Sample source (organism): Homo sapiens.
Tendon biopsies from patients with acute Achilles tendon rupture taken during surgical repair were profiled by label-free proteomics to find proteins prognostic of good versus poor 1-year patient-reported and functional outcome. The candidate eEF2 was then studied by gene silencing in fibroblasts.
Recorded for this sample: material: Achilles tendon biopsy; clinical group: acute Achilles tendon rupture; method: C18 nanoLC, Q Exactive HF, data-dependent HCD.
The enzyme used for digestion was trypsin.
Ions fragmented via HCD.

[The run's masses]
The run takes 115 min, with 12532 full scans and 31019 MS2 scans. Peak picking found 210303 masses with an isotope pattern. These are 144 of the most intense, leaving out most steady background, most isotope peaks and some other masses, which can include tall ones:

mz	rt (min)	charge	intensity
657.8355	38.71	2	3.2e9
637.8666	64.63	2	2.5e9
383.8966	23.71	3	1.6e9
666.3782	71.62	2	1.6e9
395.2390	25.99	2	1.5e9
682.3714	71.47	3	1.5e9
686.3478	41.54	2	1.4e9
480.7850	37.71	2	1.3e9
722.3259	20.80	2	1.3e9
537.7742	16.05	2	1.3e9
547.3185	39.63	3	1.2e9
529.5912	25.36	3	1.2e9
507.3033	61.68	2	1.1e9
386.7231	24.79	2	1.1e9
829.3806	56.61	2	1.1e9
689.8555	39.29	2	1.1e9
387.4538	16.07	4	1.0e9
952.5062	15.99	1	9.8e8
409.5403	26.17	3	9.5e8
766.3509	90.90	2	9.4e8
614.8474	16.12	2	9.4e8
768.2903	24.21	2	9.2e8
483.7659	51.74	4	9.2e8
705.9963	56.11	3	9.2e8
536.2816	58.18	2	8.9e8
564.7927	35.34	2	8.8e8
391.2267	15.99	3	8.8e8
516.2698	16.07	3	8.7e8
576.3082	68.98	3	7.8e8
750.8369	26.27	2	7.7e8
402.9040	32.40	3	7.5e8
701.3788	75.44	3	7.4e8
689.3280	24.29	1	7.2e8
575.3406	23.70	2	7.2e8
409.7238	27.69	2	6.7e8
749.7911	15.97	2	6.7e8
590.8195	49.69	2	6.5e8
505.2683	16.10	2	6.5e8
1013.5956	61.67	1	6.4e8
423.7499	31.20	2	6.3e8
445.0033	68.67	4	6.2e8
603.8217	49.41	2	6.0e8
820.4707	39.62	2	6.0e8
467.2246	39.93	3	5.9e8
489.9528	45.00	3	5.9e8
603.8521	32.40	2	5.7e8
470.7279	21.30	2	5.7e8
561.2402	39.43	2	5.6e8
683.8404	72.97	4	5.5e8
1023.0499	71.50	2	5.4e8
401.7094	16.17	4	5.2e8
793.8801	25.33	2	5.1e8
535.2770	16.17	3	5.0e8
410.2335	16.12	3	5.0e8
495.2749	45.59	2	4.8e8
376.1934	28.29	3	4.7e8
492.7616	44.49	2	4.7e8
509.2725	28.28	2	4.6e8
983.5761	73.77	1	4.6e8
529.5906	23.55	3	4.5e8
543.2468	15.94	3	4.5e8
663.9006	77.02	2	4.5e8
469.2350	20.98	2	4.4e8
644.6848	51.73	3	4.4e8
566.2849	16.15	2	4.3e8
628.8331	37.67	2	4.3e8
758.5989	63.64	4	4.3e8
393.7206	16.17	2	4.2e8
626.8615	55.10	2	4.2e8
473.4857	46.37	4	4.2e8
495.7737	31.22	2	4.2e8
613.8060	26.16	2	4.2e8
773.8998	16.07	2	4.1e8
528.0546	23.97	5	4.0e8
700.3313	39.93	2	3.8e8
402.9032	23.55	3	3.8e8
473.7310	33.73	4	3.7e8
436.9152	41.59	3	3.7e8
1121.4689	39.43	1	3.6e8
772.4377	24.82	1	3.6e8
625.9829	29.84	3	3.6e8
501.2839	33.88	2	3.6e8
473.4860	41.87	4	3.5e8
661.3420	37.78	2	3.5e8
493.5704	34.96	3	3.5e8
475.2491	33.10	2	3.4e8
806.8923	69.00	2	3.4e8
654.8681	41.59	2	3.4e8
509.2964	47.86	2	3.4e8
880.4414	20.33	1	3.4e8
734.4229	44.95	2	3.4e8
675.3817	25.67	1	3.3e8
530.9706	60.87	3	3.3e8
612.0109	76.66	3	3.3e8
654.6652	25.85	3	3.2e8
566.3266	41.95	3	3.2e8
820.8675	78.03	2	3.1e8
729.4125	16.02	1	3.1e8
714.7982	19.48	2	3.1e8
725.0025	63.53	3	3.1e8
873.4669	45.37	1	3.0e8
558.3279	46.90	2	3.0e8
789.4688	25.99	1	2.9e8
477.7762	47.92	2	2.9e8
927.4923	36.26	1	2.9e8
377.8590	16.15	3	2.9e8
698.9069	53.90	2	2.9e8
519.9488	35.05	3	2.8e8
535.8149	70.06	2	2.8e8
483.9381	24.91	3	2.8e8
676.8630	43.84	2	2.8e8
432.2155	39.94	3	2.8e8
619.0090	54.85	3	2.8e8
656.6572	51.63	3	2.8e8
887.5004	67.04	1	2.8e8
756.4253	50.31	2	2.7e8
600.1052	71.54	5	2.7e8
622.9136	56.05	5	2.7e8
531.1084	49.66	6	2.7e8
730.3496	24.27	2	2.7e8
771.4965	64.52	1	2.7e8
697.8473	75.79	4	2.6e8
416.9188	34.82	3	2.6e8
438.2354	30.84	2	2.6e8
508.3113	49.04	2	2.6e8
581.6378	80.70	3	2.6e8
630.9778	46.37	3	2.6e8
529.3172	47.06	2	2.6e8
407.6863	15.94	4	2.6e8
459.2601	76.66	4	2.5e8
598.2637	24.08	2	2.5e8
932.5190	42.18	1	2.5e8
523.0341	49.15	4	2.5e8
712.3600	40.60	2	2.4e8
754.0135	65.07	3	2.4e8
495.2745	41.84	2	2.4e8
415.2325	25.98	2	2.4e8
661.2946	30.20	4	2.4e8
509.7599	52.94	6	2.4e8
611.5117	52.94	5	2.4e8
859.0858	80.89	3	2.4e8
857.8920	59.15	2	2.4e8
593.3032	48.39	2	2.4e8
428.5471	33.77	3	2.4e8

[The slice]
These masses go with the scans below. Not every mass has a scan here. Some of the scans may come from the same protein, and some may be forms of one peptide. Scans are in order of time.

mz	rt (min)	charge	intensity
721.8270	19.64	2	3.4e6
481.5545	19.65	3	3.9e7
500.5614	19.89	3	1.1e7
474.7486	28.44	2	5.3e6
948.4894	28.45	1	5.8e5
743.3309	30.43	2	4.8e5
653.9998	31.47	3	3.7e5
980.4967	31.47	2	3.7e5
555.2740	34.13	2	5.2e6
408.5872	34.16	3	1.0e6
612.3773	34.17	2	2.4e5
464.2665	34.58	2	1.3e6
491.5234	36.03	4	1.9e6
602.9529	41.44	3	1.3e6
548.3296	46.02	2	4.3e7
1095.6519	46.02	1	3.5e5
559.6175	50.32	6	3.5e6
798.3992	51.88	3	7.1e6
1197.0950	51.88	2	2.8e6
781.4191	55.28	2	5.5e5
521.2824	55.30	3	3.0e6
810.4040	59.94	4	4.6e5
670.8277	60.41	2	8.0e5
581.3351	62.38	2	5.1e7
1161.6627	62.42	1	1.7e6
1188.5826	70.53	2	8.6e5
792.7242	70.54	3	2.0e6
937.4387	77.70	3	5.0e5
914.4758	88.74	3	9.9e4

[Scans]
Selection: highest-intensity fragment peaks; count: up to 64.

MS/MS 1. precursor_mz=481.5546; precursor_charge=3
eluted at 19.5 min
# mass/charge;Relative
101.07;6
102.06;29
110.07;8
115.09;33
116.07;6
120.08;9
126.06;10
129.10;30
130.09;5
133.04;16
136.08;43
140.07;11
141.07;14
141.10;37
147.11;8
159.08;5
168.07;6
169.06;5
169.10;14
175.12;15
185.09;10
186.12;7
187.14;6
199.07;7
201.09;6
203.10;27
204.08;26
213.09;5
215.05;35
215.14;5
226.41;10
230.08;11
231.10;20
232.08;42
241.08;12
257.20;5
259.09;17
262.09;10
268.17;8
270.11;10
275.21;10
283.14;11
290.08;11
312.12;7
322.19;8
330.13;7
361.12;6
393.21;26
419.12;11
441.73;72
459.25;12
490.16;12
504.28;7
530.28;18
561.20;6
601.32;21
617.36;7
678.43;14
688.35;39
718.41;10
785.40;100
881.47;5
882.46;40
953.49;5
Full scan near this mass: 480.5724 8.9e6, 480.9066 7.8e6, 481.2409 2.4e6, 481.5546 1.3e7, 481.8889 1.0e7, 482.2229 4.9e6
Marked peaks: 102.06 is immonium E; 110.07 is immonium H; 120.08 is immonium F; 133.04 is immonium C(cam); 141.07 is internal-SA-H2O; 141.10 is internal-AP-CO; 159.08 is internal-SA; 169.10 is internal-AP; 175.12 is y1; 185.09 is internal-PS; 201.09 is internal-EA; 204.08 is a2; 232.08 is b2; 241.08 is internal-EE-H2O; 259.09 is internal-EE; 262.09 is internal-C(+57.02)E-CO; 290.08 is internal-C(+57.02)E; 312.12 is internal-EEA-H2O; 322.19 is y2; 330.13 is internal-EEA; 361.12 is b3; 393.21 is y7^2; 419.12 is internal-C(+57.02)EE; 441.73 is y8^2; 459.25 is y3; 490.16 is b4; 530.28 is y4; 561.20 is b5; 601.32 is y5; 688.35 is y6; 785.40 is y7; 882.46 is y8; 953.49 is y9
Peptide candidates:
- AC(+57.02)EEAPPSAAHFR (99%)
Source protein: Cartilage intermediate layer protein 1 (CILP, O75339)
Probable co-eluting peptide: TEGDGVYTLNDKK/3 at m/z 480.57, with 147.11 is y1; 231.10 is b2; 275.21 is y2; 504.28 is y4; 617.36 is y5; 718.41 is y6; 881.47 is y7

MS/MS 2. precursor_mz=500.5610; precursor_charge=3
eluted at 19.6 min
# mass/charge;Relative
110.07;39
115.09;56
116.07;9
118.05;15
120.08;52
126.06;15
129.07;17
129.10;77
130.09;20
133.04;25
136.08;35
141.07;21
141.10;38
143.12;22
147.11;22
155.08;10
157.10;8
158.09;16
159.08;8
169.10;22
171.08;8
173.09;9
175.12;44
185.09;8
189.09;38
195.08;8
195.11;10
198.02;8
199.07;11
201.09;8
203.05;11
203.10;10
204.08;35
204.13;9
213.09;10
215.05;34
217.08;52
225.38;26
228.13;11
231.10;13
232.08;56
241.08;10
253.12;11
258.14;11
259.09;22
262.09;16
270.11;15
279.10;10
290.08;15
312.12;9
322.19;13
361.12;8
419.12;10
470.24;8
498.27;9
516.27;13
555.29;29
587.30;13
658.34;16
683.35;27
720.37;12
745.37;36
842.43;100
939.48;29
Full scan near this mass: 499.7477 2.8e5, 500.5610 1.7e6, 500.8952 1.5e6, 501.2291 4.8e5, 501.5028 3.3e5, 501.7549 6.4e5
Relative to scan 1, this peptide measures about 57.02 Da heavier. The peaks in common include scan 1's b2, b3, y1 and y2. Moved by the same mass: that scan's y3 to 516.27, y4 to 587.30, y5 to 658.34, y6 to 745.37, y7 to 842.43.
Marked peaks: 110.07 is immonium H; 120.08 is immonium F; 133.04 is immonium C(cam); 158.09 is y1-NH3; 175.12 is y1; 204.08 is a2; 232.08 is b2; 322.19 is y2; 361.12 is b3; 419.12 is internal-C(+57.02)EE; 470.24 is y8^2; 516.27 is y3; 587.30 is y4; 658.34 is y5; 745.37 is y6; 842.43 is y7; 939.48 is y8
Peptide candidates:
- AC(+57.02)EEAPPSAAH(+57.02)FR (90%)
Source protein: Cartilage intermediate layer protein 1 (CILP, O75339)

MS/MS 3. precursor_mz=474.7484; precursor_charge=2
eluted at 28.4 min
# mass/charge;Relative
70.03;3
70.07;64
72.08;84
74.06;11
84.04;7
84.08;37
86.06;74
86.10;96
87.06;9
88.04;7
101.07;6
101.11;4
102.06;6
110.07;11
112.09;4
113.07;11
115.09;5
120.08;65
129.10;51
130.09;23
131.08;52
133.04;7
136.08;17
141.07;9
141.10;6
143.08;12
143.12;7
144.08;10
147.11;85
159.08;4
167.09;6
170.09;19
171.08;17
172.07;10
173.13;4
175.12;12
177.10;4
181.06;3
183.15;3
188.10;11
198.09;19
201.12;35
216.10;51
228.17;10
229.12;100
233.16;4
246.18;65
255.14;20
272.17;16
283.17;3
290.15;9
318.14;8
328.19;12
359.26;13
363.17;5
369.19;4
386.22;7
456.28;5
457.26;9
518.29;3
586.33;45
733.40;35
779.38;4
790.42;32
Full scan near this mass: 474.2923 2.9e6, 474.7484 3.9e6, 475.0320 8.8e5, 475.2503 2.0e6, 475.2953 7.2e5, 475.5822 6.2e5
Marked peaks: 70.07 is immonium P; 74.06 is immonium T; 86.10 is immonium L/I; 87.06 is immonium N; 112.09 is immonium R-NH3; 120.08 is immonium F; 131.08 is a1; 159.08 is b1; 175.12 is y1; 188.10 is a2; 198.09 is b2-H2O; 216.10 is b2; 255.14 is y2-NH3; 272.17 is y2; 363.17 is b3; 369.19 is y3-NH3; 386.22 is y3; 586.33 is y5; 733.40 is y6; 790.42 is y7
Peptide candidates:
- (+57.02)-TGFLSNPR (85%)
Source protein: Cartilage intermediate layer protein 1 (CILP, O75339)

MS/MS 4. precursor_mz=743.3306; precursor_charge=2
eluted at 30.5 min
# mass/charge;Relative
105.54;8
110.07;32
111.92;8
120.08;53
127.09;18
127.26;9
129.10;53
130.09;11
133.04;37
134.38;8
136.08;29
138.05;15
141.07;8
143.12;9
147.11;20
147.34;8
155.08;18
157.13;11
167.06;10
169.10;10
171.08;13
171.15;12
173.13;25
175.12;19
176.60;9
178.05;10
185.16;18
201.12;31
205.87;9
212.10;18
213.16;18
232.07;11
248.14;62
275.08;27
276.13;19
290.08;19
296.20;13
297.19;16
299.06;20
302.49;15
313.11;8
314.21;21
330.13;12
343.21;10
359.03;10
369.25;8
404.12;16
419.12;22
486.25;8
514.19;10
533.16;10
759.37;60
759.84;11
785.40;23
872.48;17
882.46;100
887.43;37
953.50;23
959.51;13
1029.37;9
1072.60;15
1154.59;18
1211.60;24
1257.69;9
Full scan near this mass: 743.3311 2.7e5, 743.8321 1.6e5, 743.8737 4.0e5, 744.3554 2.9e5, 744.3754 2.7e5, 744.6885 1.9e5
Compared with scan 1, the neutral mass is about 43.00 Da heavier. The peaks in common include that scan's y1, y7, y8 and y9. Moved by the same mass: that scan's b2 to 275.08, b3 to 404.12, b4 to 533.16.
Marked peaks: 110.07 is immonium H; 120.08 is immonium F; 133.04 is immonium C(cam); 175.12 is y1; 275.08 is b2; 330.13 is internal-EEA; 404.12 is b3; 419.12 is internal-C(+57.02)EE; 533.16 is b4; 785.40 is y7; 882.46 is y8; 953.50 is y9
Peptide candidates:
- (+43.01)-AC(+57.02)EEAPPSAAHFR (85%)
Source protein: Cartilage intermediate layer protein 1 (CILP, O75339)

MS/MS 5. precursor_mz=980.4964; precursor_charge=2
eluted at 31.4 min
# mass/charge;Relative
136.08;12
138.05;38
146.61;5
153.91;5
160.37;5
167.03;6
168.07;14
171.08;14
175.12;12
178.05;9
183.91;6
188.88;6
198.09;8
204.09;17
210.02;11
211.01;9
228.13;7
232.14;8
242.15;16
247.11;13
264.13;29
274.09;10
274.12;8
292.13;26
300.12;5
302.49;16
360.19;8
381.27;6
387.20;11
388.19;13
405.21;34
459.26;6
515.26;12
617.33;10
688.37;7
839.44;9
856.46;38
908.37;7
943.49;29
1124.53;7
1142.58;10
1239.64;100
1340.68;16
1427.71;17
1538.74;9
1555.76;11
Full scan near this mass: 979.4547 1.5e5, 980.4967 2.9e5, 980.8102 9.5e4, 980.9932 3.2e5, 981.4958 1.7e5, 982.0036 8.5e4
Marked peaks: 136.08 is immonium Y; 175.12 is y1; 228.13 is internal-VQ; 232.14 is y2; 242.15 is internal-LQ; 264.13 is a2; 274.12 is b2-H2O; 292.13 is b2; 360.19 is y3; 387.20 is b3-H2O; 388.19 is b3-NH3; 405.21 is b3; 459.26 is y4; 515.26 is b4-H2O; 617.33 is y6; 688.37 is y7; 839.44 is y9-NH3; 856.46 is y9; 943.49 is y10; 1142.58 is y12; 1239.64 is y13; 1340.68 is y14; 1427.71 is y15; 1538.74 is y16-NH3; 1555.76 is y16
Peptide candidates:
- QYLQSTPAQSPAAGTVQGR (99%)
Source protein: Cartilage intermediate layer protein 1 (CILP, O75339)

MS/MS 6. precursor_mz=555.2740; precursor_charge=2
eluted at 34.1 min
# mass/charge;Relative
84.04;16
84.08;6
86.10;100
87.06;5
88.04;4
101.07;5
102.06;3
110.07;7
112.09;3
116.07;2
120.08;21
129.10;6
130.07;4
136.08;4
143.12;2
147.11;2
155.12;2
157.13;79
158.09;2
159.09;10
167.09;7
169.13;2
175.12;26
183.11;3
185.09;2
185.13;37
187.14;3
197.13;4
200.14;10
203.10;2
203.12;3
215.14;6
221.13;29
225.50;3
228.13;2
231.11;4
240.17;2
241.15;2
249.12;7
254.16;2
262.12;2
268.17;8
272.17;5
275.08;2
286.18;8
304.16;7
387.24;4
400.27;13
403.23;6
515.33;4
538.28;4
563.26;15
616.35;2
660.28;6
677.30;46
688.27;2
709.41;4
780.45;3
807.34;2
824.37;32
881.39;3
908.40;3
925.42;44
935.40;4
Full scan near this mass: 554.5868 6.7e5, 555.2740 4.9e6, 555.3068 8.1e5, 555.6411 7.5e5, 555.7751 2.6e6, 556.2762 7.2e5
Marked peaks: 84.04 is immonium E-H2O; 86.10 is immonium L/I; 87.06 is immonium N; 102.06 is immonium E; 112.09 is immonium R-NH3; 120.08 is immonium F; 157.13 is a2; 158.09 is y1-NH3; 175.12 is y1; 185.13 is b2; 187.14 is internal-LT-CO; 197.13 is internal-LT-H2O; 215.14 is internal-LT; 221.13 is internal-TF-CO; 231.11 is internal-TF-H2O; 249.12 is internal-TF; 262.12 is internal-FN; 268.17 is b3-H2O; 275.08 is internal-NC(+57.02); 286.18 is b3; 304.16 is y2; 403.23 is y3; 563.26 is y4; 660.28 is y5-NH3; 677.30 is y5; 807.34 is y6-NH3; 824.37 is y6; 908.40 is y7-NH3; 925.42 is y7
Peptide candidates:
- ALTFNC(+57.02)VER (99%)
Source protein: Cartilage intermediate layer protein 1 (CILP, O75339)

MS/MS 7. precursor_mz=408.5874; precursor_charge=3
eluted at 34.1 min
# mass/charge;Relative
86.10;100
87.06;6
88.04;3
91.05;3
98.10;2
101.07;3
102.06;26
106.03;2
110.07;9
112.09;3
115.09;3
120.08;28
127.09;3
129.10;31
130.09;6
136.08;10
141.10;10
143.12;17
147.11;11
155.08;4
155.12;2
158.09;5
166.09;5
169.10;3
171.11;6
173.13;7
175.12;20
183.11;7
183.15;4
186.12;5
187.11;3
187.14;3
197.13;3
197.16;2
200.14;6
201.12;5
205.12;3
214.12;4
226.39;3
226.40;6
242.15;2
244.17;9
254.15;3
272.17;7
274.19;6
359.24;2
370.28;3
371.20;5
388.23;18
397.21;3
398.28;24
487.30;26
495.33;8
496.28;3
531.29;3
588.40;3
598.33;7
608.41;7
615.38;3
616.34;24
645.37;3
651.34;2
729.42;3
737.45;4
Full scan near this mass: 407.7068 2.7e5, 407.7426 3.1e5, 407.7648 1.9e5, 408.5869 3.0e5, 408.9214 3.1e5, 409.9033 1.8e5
Marked peaks: 86.10 is immonium L/I; 87.06 is immonium N; 102.06 is immonium E; 112.09 is immonium R-NH3; 127.09 is internal-GP-CO; 155.08 is internal-GP; 158.09 is y1-NH3; 175.12 is y1; 186.12 is internal-VN-CO; 214.12 is internal-VN; 254.15 is internal-VGP; 274.19 is y2; 370.28 is a4; 371.20 is y3-NH3; 388.23 is y3; 397.21 is internal-GPLE; 398.28 is b4; 487.30 is y4; 495.33 is b5; 598.33 is y5-H2O; 608.41 is b6; 616.34 is y5; 729.42 is y6; 737.45 is b7
Peptide candidates:
- KIVGPLEVNVR (99%)
Source protein: Cartilage intermediate layer protein 1 (CILP, O75339)

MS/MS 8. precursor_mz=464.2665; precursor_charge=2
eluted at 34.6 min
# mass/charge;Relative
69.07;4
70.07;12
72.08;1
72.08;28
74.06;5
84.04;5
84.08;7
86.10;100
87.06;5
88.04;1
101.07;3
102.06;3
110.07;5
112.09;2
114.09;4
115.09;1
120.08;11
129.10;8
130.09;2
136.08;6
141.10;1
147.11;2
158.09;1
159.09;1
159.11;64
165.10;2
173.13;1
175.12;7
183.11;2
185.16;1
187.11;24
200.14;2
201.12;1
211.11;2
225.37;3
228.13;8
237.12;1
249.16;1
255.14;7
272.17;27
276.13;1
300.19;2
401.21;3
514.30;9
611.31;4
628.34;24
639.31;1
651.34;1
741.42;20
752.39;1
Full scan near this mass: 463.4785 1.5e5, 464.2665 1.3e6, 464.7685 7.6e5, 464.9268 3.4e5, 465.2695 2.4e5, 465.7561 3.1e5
Marked peaks: 70.07 is immonium P; 72.08 is immonium V; 84.04 is immonium E-H2O; 86.10 is immonium L/I; 87.06 is immonium N; 102.06 is immonium E; 112.09 is immonium R-NH3; 158.09 is y1-NH3; 159.11 is a2; 175.12 is y1; 187.11 is b2; 200.14 is internal-IN-CO; 228.13 is internal-IN; 255.14 is y2-NH3; 272.17 is y2; 300.19 is b3; 401.21 is y3; 514.30 is y4; 611.31 is y5-NH3; 628.34 is y5; 741.42 is y6
Peptide candidates:
- SVINLEPR (99%)
Source protein: Cartilage intermediate layer protein 1 (CILP, O75339)

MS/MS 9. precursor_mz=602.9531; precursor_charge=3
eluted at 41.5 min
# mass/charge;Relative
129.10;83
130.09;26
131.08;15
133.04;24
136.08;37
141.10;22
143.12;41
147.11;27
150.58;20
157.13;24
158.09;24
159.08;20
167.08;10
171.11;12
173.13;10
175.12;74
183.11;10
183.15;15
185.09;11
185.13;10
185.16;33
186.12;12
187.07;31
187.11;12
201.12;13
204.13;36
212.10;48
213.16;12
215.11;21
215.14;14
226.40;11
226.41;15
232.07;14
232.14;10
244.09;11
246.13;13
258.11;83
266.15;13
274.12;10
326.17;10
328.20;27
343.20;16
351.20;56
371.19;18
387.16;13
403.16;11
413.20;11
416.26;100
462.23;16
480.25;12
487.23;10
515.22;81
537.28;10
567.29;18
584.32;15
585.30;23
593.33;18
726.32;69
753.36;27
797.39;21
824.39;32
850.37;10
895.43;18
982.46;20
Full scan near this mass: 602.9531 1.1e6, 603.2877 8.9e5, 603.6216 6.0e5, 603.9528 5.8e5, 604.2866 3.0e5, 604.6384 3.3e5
Marked peaks: 133.04 is immonium C(cam); 186.12 is y1-H2O; 187.11 is y1-NH3; 204.13 is y1; 351.20 is y2; 387.16 is b3; 403.16 is internal-C(+57.02)LE; 413.20 is b7^2; 462.23 is y3-H2O; 480.25 is y3; 487.23 is a4; 515.22 is b4; 593.33 is y4; 726.32 is b6; 753.36 is y5; 824.39 is y6; 895.43 is y7; 982.46 is y8
Peptide candidates:
- DRDQPNVSAAC(+57.02)LEFK(+57.02) (65%)
Source protein: Cartilage intermediate layer protein 1 (CILP, O75339), if the peptide is right

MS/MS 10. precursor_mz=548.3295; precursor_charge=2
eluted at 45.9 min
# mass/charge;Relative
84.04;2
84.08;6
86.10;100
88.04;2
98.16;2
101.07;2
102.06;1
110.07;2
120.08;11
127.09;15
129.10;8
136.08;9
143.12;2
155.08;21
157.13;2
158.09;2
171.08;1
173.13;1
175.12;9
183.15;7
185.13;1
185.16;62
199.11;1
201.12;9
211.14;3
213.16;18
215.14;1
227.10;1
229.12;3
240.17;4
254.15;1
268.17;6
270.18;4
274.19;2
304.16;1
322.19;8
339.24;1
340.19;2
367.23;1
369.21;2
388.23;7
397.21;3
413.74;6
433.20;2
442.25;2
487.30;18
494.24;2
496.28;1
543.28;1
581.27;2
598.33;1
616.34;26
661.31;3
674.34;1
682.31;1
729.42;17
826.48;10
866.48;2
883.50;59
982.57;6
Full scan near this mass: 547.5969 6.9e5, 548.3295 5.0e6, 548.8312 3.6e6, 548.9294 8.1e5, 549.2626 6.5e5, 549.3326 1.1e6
Against scan 7, the neutral mass is about 128.10 Da lighter. The peaks in common include scan 7's y1, y2, y3, y4, y5 and y6. Shifted by that mass: that scan's b4 to 270.18 (b3 here), b5 to 367.23 (b4 here).
Marked peaks: 84.04 is immonium E-H2O; 86.10 is immonium L/I; 102.06 is immonium E; 127.09 is internal-GP-CO; 155.08 is internal-GP; 158.09 is y1-NH3; 175.12 is y1; 183.15 is internal-PL-CO; 185.16 is a2; 201.12 is internal-EV-CO; 211.14 is internal-PL; 213.16 is b2; 229.12 is internal-EV; 254.15 is internal-VGP; 268.17 is internal-GPL; 270.18 is b3; 274.19 is y2; 339.24 is a4; 340.19 is internal-PLE; 367.23 is b4; 388.23 is y3; 397.21 is internal-GPLE; 413.74 is y7^2; 442.25 is y8^2; 487.30 is y4; 598.33 is y5-H2O; 616.34 is y5; 729.42 is y6; 826.48 is y7; 866.48 is y8-NH3; 883.50 is y8; 982.57 is y9
Peptide candidates:
- IVGPLEVNVR (99%)
Source protein: Cartilage intermediate layer protein 1 (CILP, O75339)

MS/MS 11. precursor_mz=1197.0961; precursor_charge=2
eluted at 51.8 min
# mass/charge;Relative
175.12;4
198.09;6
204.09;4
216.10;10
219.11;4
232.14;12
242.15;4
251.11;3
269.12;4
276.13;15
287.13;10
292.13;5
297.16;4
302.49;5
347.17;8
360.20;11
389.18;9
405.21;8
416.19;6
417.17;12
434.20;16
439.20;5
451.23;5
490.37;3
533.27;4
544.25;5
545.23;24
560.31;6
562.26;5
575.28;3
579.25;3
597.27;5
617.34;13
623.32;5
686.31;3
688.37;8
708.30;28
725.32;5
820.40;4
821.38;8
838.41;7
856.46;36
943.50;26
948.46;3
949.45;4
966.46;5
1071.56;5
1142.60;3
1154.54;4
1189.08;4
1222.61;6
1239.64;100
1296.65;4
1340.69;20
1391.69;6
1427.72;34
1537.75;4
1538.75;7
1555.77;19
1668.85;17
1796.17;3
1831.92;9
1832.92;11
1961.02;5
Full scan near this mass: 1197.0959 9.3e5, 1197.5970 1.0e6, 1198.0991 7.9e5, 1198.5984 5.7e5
Against scan 5, this peptide measures about 433.20 Da heavier. The peaks in common include scan 5's y7, y9, y10, y12, y13, y14, y15 and y16. Shifted by that mass: that scan's b2 to 725.32 (b6 here), b3 to 838.41 (b7 here).
Marked peaks: 175.12 is y1; 198.09 is b2-H2O; 216.10 is b2; 219.11 is internal-AF; 232.14 is y2; 242.15 is internal-LQ; 269.12 is b3-H2O; 276.13 is internal-FQ; 287.13 is b3; 292.13 is internal-QY; 297.16 is internal-PAQ; 347.17 is internal-AFQ; 360.20 is y3; 405.21 is internal-QYL; 416.19 is b4-H2O; 417.17 is b4-NH3; 434.20 is b4; 439.20 is internal-FQY; 533.27 is internal-QYLQ; 544.25 is b5-H2O; 545.23 is b5-NH3; 560.31 is y5; 562.26 is b5; 617.34 is y6; 688.37 is y7; 708.30 is b6-NH3; 725.32 is b6; 820.40 is b7-H2O; 821.38 is b7-NH3; 838.41 is b7; 856.46 is y9; 943.50 is y10; 948.46 is b8-H2O; 949.45 is b8-NH3; 966.46 is b8; 1071.56 is y11; 1142.60 is y12; 1154.54 is b10; 1222.61 is y13-NH3; 1239.64 is y13; 1340.69 is y14; 1427.72 is y15; 1538.75 is y16-NH3; 1555.77 is y16; 1668.85 is y17; 1831.92 is y18; 1832.92 is y18 iso1
Peptide candidates:
- QSAFQYLQSTPAQSPAAGTVQGR (99%)
Source protein: Cartilage intermediate layer protein 1 (CILP, O75339)

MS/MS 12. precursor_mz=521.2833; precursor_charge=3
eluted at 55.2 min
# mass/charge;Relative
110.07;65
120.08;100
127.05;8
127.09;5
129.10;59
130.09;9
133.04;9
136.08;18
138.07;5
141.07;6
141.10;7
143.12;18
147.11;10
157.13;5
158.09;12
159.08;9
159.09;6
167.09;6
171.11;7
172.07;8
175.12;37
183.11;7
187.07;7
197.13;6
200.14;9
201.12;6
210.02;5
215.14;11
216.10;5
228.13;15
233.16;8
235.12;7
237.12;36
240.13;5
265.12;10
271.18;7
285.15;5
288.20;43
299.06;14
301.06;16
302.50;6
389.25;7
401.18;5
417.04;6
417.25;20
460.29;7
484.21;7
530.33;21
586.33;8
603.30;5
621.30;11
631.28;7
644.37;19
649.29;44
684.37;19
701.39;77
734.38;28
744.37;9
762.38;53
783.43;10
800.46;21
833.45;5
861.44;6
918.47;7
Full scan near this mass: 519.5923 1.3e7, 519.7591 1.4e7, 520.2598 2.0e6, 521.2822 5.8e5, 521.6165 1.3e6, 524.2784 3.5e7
Marked peaks: 120.08 is immonium F; 158.09 is y1-NH3; 172.07 is internal-GN; 175.12 is y1; 200.14 is internal-NL-CO; 228.13 is internal-NL; 271.18 is y2-NH3; 285.15 is internal-GNL; 288.20 is y2; 401.18 is b3; 417.25 is y3; 484.21 is b4-H2O; 530.33 is y4; 621.30 is a5; 631.28 is b5-H2O; 644.37 is y5; 649.29 is b5; 684.37 is y6-NH3; 701.39 is y6; 734.38 is a6; 744.37 is b6-H2O; 762.38 is b6; 783.43 is y7-NH3; 800.46 is y7; 833.45 is a7; 861.44 is b7; 918.47 is b8
Peptide candidates:
- EDRTFLVGNLEIR (99%)
Source protein: Cartilage intermediate layer protein 1 (CILP, O75339)

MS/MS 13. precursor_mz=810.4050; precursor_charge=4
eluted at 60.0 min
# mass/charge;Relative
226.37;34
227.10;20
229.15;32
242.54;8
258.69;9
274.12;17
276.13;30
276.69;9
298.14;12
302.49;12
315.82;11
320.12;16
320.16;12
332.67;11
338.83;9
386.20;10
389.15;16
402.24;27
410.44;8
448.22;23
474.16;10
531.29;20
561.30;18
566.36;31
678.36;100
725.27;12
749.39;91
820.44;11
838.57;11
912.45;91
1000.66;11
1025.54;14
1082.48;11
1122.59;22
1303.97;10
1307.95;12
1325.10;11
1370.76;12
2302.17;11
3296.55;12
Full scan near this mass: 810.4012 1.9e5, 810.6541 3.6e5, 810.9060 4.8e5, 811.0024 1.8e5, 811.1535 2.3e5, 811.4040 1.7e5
Marked peaks: 276.13 is internal-FQ; 320.16 is b3; 402.24 is y3; 448.22 is b4; 531.29 is y4; 561.30 is b5; 678.36 is y5; 749.39 is y6; 912.45 is y7; 1025.54 is y8; 1122.59 is y9
Peptide candidates:
- TAFQISMAKPRPNSAEESNGPIYAFENLR (90%)
Source protein: Cartilage intermediate layer protein 1 (CILP, O75339)

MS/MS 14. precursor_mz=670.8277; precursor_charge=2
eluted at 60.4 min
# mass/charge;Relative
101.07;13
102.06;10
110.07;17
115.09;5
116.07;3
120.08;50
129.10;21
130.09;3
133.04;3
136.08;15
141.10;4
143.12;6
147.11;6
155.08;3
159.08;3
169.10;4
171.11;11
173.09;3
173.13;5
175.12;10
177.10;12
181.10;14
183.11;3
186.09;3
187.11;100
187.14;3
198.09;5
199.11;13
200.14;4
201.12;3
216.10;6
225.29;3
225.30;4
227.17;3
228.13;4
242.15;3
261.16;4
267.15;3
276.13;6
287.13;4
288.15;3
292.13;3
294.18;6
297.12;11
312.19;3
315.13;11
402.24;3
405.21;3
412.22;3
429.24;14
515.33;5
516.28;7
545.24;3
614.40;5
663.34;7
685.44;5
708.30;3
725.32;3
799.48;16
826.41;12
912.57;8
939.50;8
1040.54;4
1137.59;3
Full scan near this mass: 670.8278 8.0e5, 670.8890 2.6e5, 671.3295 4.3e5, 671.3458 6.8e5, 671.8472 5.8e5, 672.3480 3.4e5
Relative to scan 11, this peptide measures about 1052.54 Da lighter. The peaks in common include scan 11's b2, b3 and b6. Moved by the same mass: scan 11's y13 to 187.11 (y2 here), y14 to 288.15 (y3 here).
Marked peaks: 101.07 is a1; 120.08 is immonium F; 136.08 is immonium Y; 169.10 is y2-H2O; 187.11 is y2; 198.09 is b2-H2O; 216.10 is b2; 287.13 is b3; 288.15 is y3; 405.21 is internal-QYL; 545.24 is b5-NH3; 708.30 is b6-NH3; 725.32 is b6
Peptide candidates:
- QSAFQYLQSTPA (55%)
Source protein: Cartilage intermediate layer protein 1 (CILP, O75339), if the peptide is right

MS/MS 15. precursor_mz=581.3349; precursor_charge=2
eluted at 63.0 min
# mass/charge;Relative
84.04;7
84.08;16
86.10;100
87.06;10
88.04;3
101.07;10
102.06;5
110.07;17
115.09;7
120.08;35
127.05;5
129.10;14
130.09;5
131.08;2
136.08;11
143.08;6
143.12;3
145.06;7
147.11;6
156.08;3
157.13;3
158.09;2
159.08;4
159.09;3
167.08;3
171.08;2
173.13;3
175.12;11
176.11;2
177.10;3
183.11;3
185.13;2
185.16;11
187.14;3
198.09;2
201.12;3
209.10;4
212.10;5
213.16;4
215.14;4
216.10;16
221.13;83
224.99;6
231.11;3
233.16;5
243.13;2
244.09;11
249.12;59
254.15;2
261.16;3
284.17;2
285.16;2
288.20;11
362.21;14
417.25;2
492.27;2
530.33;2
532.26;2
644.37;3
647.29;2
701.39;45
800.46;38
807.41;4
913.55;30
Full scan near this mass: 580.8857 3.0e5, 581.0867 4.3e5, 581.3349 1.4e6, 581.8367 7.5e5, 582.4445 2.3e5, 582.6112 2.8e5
Relative to scan 12, the neutral mass is about 400.17 Da lighter. Shared peaks include that scan's y1, y2, y3, y4, y5, y6 and y7. Moved by the same mass: that scan's b5 to 249.12 (b2 here), b6 to 362.21 (b3 here).
Marked peaks: 84.04 is immonium E-H2O; 86.10 is immonium L/I; 87.06 is immonium N; 102.06 is immonium E; 120.08 is immonium F; 158.09 is y1-NH3; 175.12 is y1; 185.16 is internal-LV-CO; 213.16 is internal-LV; 215.14 is internal-LE-CO; 221.13 is a2; 231.11 is b2-H2O; 233.16 is internal-FL-CO; 243.13 is internal-LE; 249.12 is b2; 261.16 is internal-FL; 285.16 is internal-GNL; 288.20 is y2; 362.21 is b3; 417.25 is y3; 530.33 is y4; 644.37 is y5; 701.39 is y6; 800.46 is y7; 913.55 is y8
Peptide candidates:
- TFLVGNLEIR (99%)
Source protein: Cartilage intermediate layer protein 1 (CILP, O75339)

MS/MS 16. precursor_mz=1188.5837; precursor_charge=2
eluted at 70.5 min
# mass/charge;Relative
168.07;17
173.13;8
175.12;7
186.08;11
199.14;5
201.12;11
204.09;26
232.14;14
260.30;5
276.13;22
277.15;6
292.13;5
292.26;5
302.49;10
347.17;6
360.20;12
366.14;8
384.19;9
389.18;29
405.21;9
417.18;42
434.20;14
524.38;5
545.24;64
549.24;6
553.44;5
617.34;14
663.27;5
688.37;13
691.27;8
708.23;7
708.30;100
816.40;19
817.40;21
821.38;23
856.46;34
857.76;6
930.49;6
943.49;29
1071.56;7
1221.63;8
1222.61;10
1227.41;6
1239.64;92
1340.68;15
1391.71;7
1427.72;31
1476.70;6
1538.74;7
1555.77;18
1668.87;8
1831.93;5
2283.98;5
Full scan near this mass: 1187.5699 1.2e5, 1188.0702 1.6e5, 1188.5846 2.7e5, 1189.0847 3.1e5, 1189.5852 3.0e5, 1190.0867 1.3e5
Relative to scan 11, the neutral mass is about 17.02 Da lighter. Recurring here: that scan's y9, y10, y11, y13, y15, y16, y17 and y18. Shifted by that mass: scan 11's b4 to 417.18, b5 to 545.24, b6 to 708.30, b7 to 821.38.
Marked peaks: 173.13 is internal-TV-CO; 175.12 is y1; 201.12 is internal-TV; 232.14 is y2; 276.13 is internal-FQ; 277.15 is internal-YL; 292.13 is internal-QY; 347.17 is internal-AFQ; 360.20 is y3; 384.19 is internal-PAQS; 389.18 is a4; 405.21 is internal-QYL; 417.18 is b4; 434.20 is internal-SAFQ; 545.24 is b5; 617.34 is y6; 688.37 is y7; 691.27 is b6-NH3; 708.30 is b6; 821.38 is b7; 856.46 is y9; 943.49 is y10; 1071.56 is y11; 1221.63 is y13-H2O; 1222.61 is y13-NH3; 1239.64 is y13; 1427.72 is y15; 1538.74 is y16-NH3; 1555.77 is y16; 1668.87 is y17; 1831.93 is y18
Peptide candidates:
- (-17.03)-QSAFQYLQSTPAQSPAAGTVQGR (99%)
Source protein: Cartilage intermediate layer protein 1 (CILP, O75339)

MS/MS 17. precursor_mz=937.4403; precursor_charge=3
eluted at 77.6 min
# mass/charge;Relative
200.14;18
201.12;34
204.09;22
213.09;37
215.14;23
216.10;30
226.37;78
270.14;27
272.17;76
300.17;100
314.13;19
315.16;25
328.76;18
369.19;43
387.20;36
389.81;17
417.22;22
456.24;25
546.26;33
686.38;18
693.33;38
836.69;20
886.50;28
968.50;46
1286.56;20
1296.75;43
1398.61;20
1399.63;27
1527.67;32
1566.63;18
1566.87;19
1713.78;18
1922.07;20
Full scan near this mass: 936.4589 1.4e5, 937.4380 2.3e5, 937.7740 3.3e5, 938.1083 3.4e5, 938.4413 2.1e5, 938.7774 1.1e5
Marked peaks: 201.12 is internal-SL; 213.09 is internal-PD; 272.17 is a2; 300.17 is b2; 314.13 is internal-PDT; 315.16 is internal-SLN; 369.19 is b3-H2O; 387.20 is b3; 417.22 is y3; 546.26 is y4; 693.33 is y5; 968.50 is y7; 1398.61 is y11; 1399.63 is y11 iso1; 1527.67 is y12
Peptide candidates:
- LWSLNPDTGLWEEEGDFKFENQR (90%)
Source protein: Cartilage intermediate layer protein 1 (CILP, O75339)

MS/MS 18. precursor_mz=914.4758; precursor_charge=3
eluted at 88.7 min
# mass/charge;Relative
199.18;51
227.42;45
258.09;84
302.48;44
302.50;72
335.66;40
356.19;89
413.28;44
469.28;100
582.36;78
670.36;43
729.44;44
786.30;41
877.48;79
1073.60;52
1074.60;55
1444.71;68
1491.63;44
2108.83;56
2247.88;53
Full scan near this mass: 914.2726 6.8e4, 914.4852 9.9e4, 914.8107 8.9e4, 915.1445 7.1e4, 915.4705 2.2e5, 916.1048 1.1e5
Marked peaks: 356.19 is b3; 469.28 is b4; 582.36 is b5; 877.48 is y7; 1073.60 is y9; 1074.60 is y9 iso1; 1444.71 is y12
Peptide candidates:
- (+57.02)-VAQLIVIASDETPC(+57.02)NPVPESYLIR (35%)
Source protein: Cartilage intermediate layer protein 1 (CILP, O75339), if the peptide is right

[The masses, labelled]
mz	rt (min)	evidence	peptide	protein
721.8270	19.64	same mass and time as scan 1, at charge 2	AC(+57.02)EEAPPSAAHFR	CILP
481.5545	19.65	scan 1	AC(+57.02)EEAPPSAAHFR	CILP
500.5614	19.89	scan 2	AC(+57.02)EEAPPSAAH(+57.02)FR	CILP
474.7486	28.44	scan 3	(+57.02)-TGFLSNPR	CILP
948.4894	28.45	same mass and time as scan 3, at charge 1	(+57.02)-TGFLSNPR	CILP
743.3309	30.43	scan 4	(+43.01)-AC(+57.02)EEAPPSAAHFR	CILP
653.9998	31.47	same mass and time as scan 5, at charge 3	QYLQSTPAQSPAAGTVQGR	CILP
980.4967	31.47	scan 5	QYLQSTPAQSPAAGTVQGR	CILP
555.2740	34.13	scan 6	ALTFNC(+57.02)VER	CILP
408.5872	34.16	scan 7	KIVGPLEVNVR	CILP
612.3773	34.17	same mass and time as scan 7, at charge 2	KIVGPLEVNVR	CILP
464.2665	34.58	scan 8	SVINLEPR	CILP
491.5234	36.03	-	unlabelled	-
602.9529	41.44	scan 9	DRDQPNVSAAC(+57.02)LEFK(+57.02) (uncertain)	CILP, if the peptide is right
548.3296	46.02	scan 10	IVGPLEVNVR	CILP
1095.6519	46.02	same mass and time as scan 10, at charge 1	IVGPLEVNVR	CILP
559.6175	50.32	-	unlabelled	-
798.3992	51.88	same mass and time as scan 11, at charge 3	QSAFQYLQSTPAQSPAAGTVQGR	CILP
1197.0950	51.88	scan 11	QSAFQYLQSTPAQSPAAGTVQGR	CILP
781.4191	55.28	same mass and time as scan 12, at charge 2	EDRTFLVGNLEIR	CILP
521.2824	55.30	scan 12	EDRTFLVGNLEIR	CILP
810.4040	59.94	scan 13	TAFQISMAKPRPNSAEESNGPIYAFENLR	CILP
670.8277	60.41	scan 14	QSAFQYLQSTPA (uncertain)	CILP, if the peptide is right
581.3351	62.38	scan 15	TFLVGNLEIR	CILP
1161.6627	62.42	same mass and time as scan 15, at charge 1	TFLVGNLEIR	CILP
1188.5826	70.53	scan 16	(-17.03)-QSAFQYLQSTPAQSPAAGTVQGR	CILP
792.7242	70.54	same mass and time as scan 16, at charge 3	(-17.03)-QSAFQYLQSTPAQSPAAGTVQGR	CILP
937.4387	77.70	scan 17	LWSLNPDTGLWEEEGDFKFENQR	CILP
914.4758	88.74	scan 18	(+57.02)-VAQLIVIASDETPC(+57.02)NPVPESYLIR (only a guess)	CILP, if the peptide is right

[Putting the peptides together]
- Scans 1, 2, 3, 4, 5, 6, 7, 8, 10, 11, 12, 13, 15, 16 and 17: 12 peptides of Cartilage intermediate layer protein 1 (CILP, O75339). These scans cover residues 698-720, 725-737, 776-791, 872-913, 959-969, 1114-1122 and 1127-1149 of its 1184 residues. Scans 9, 14 and 18 may belong here too.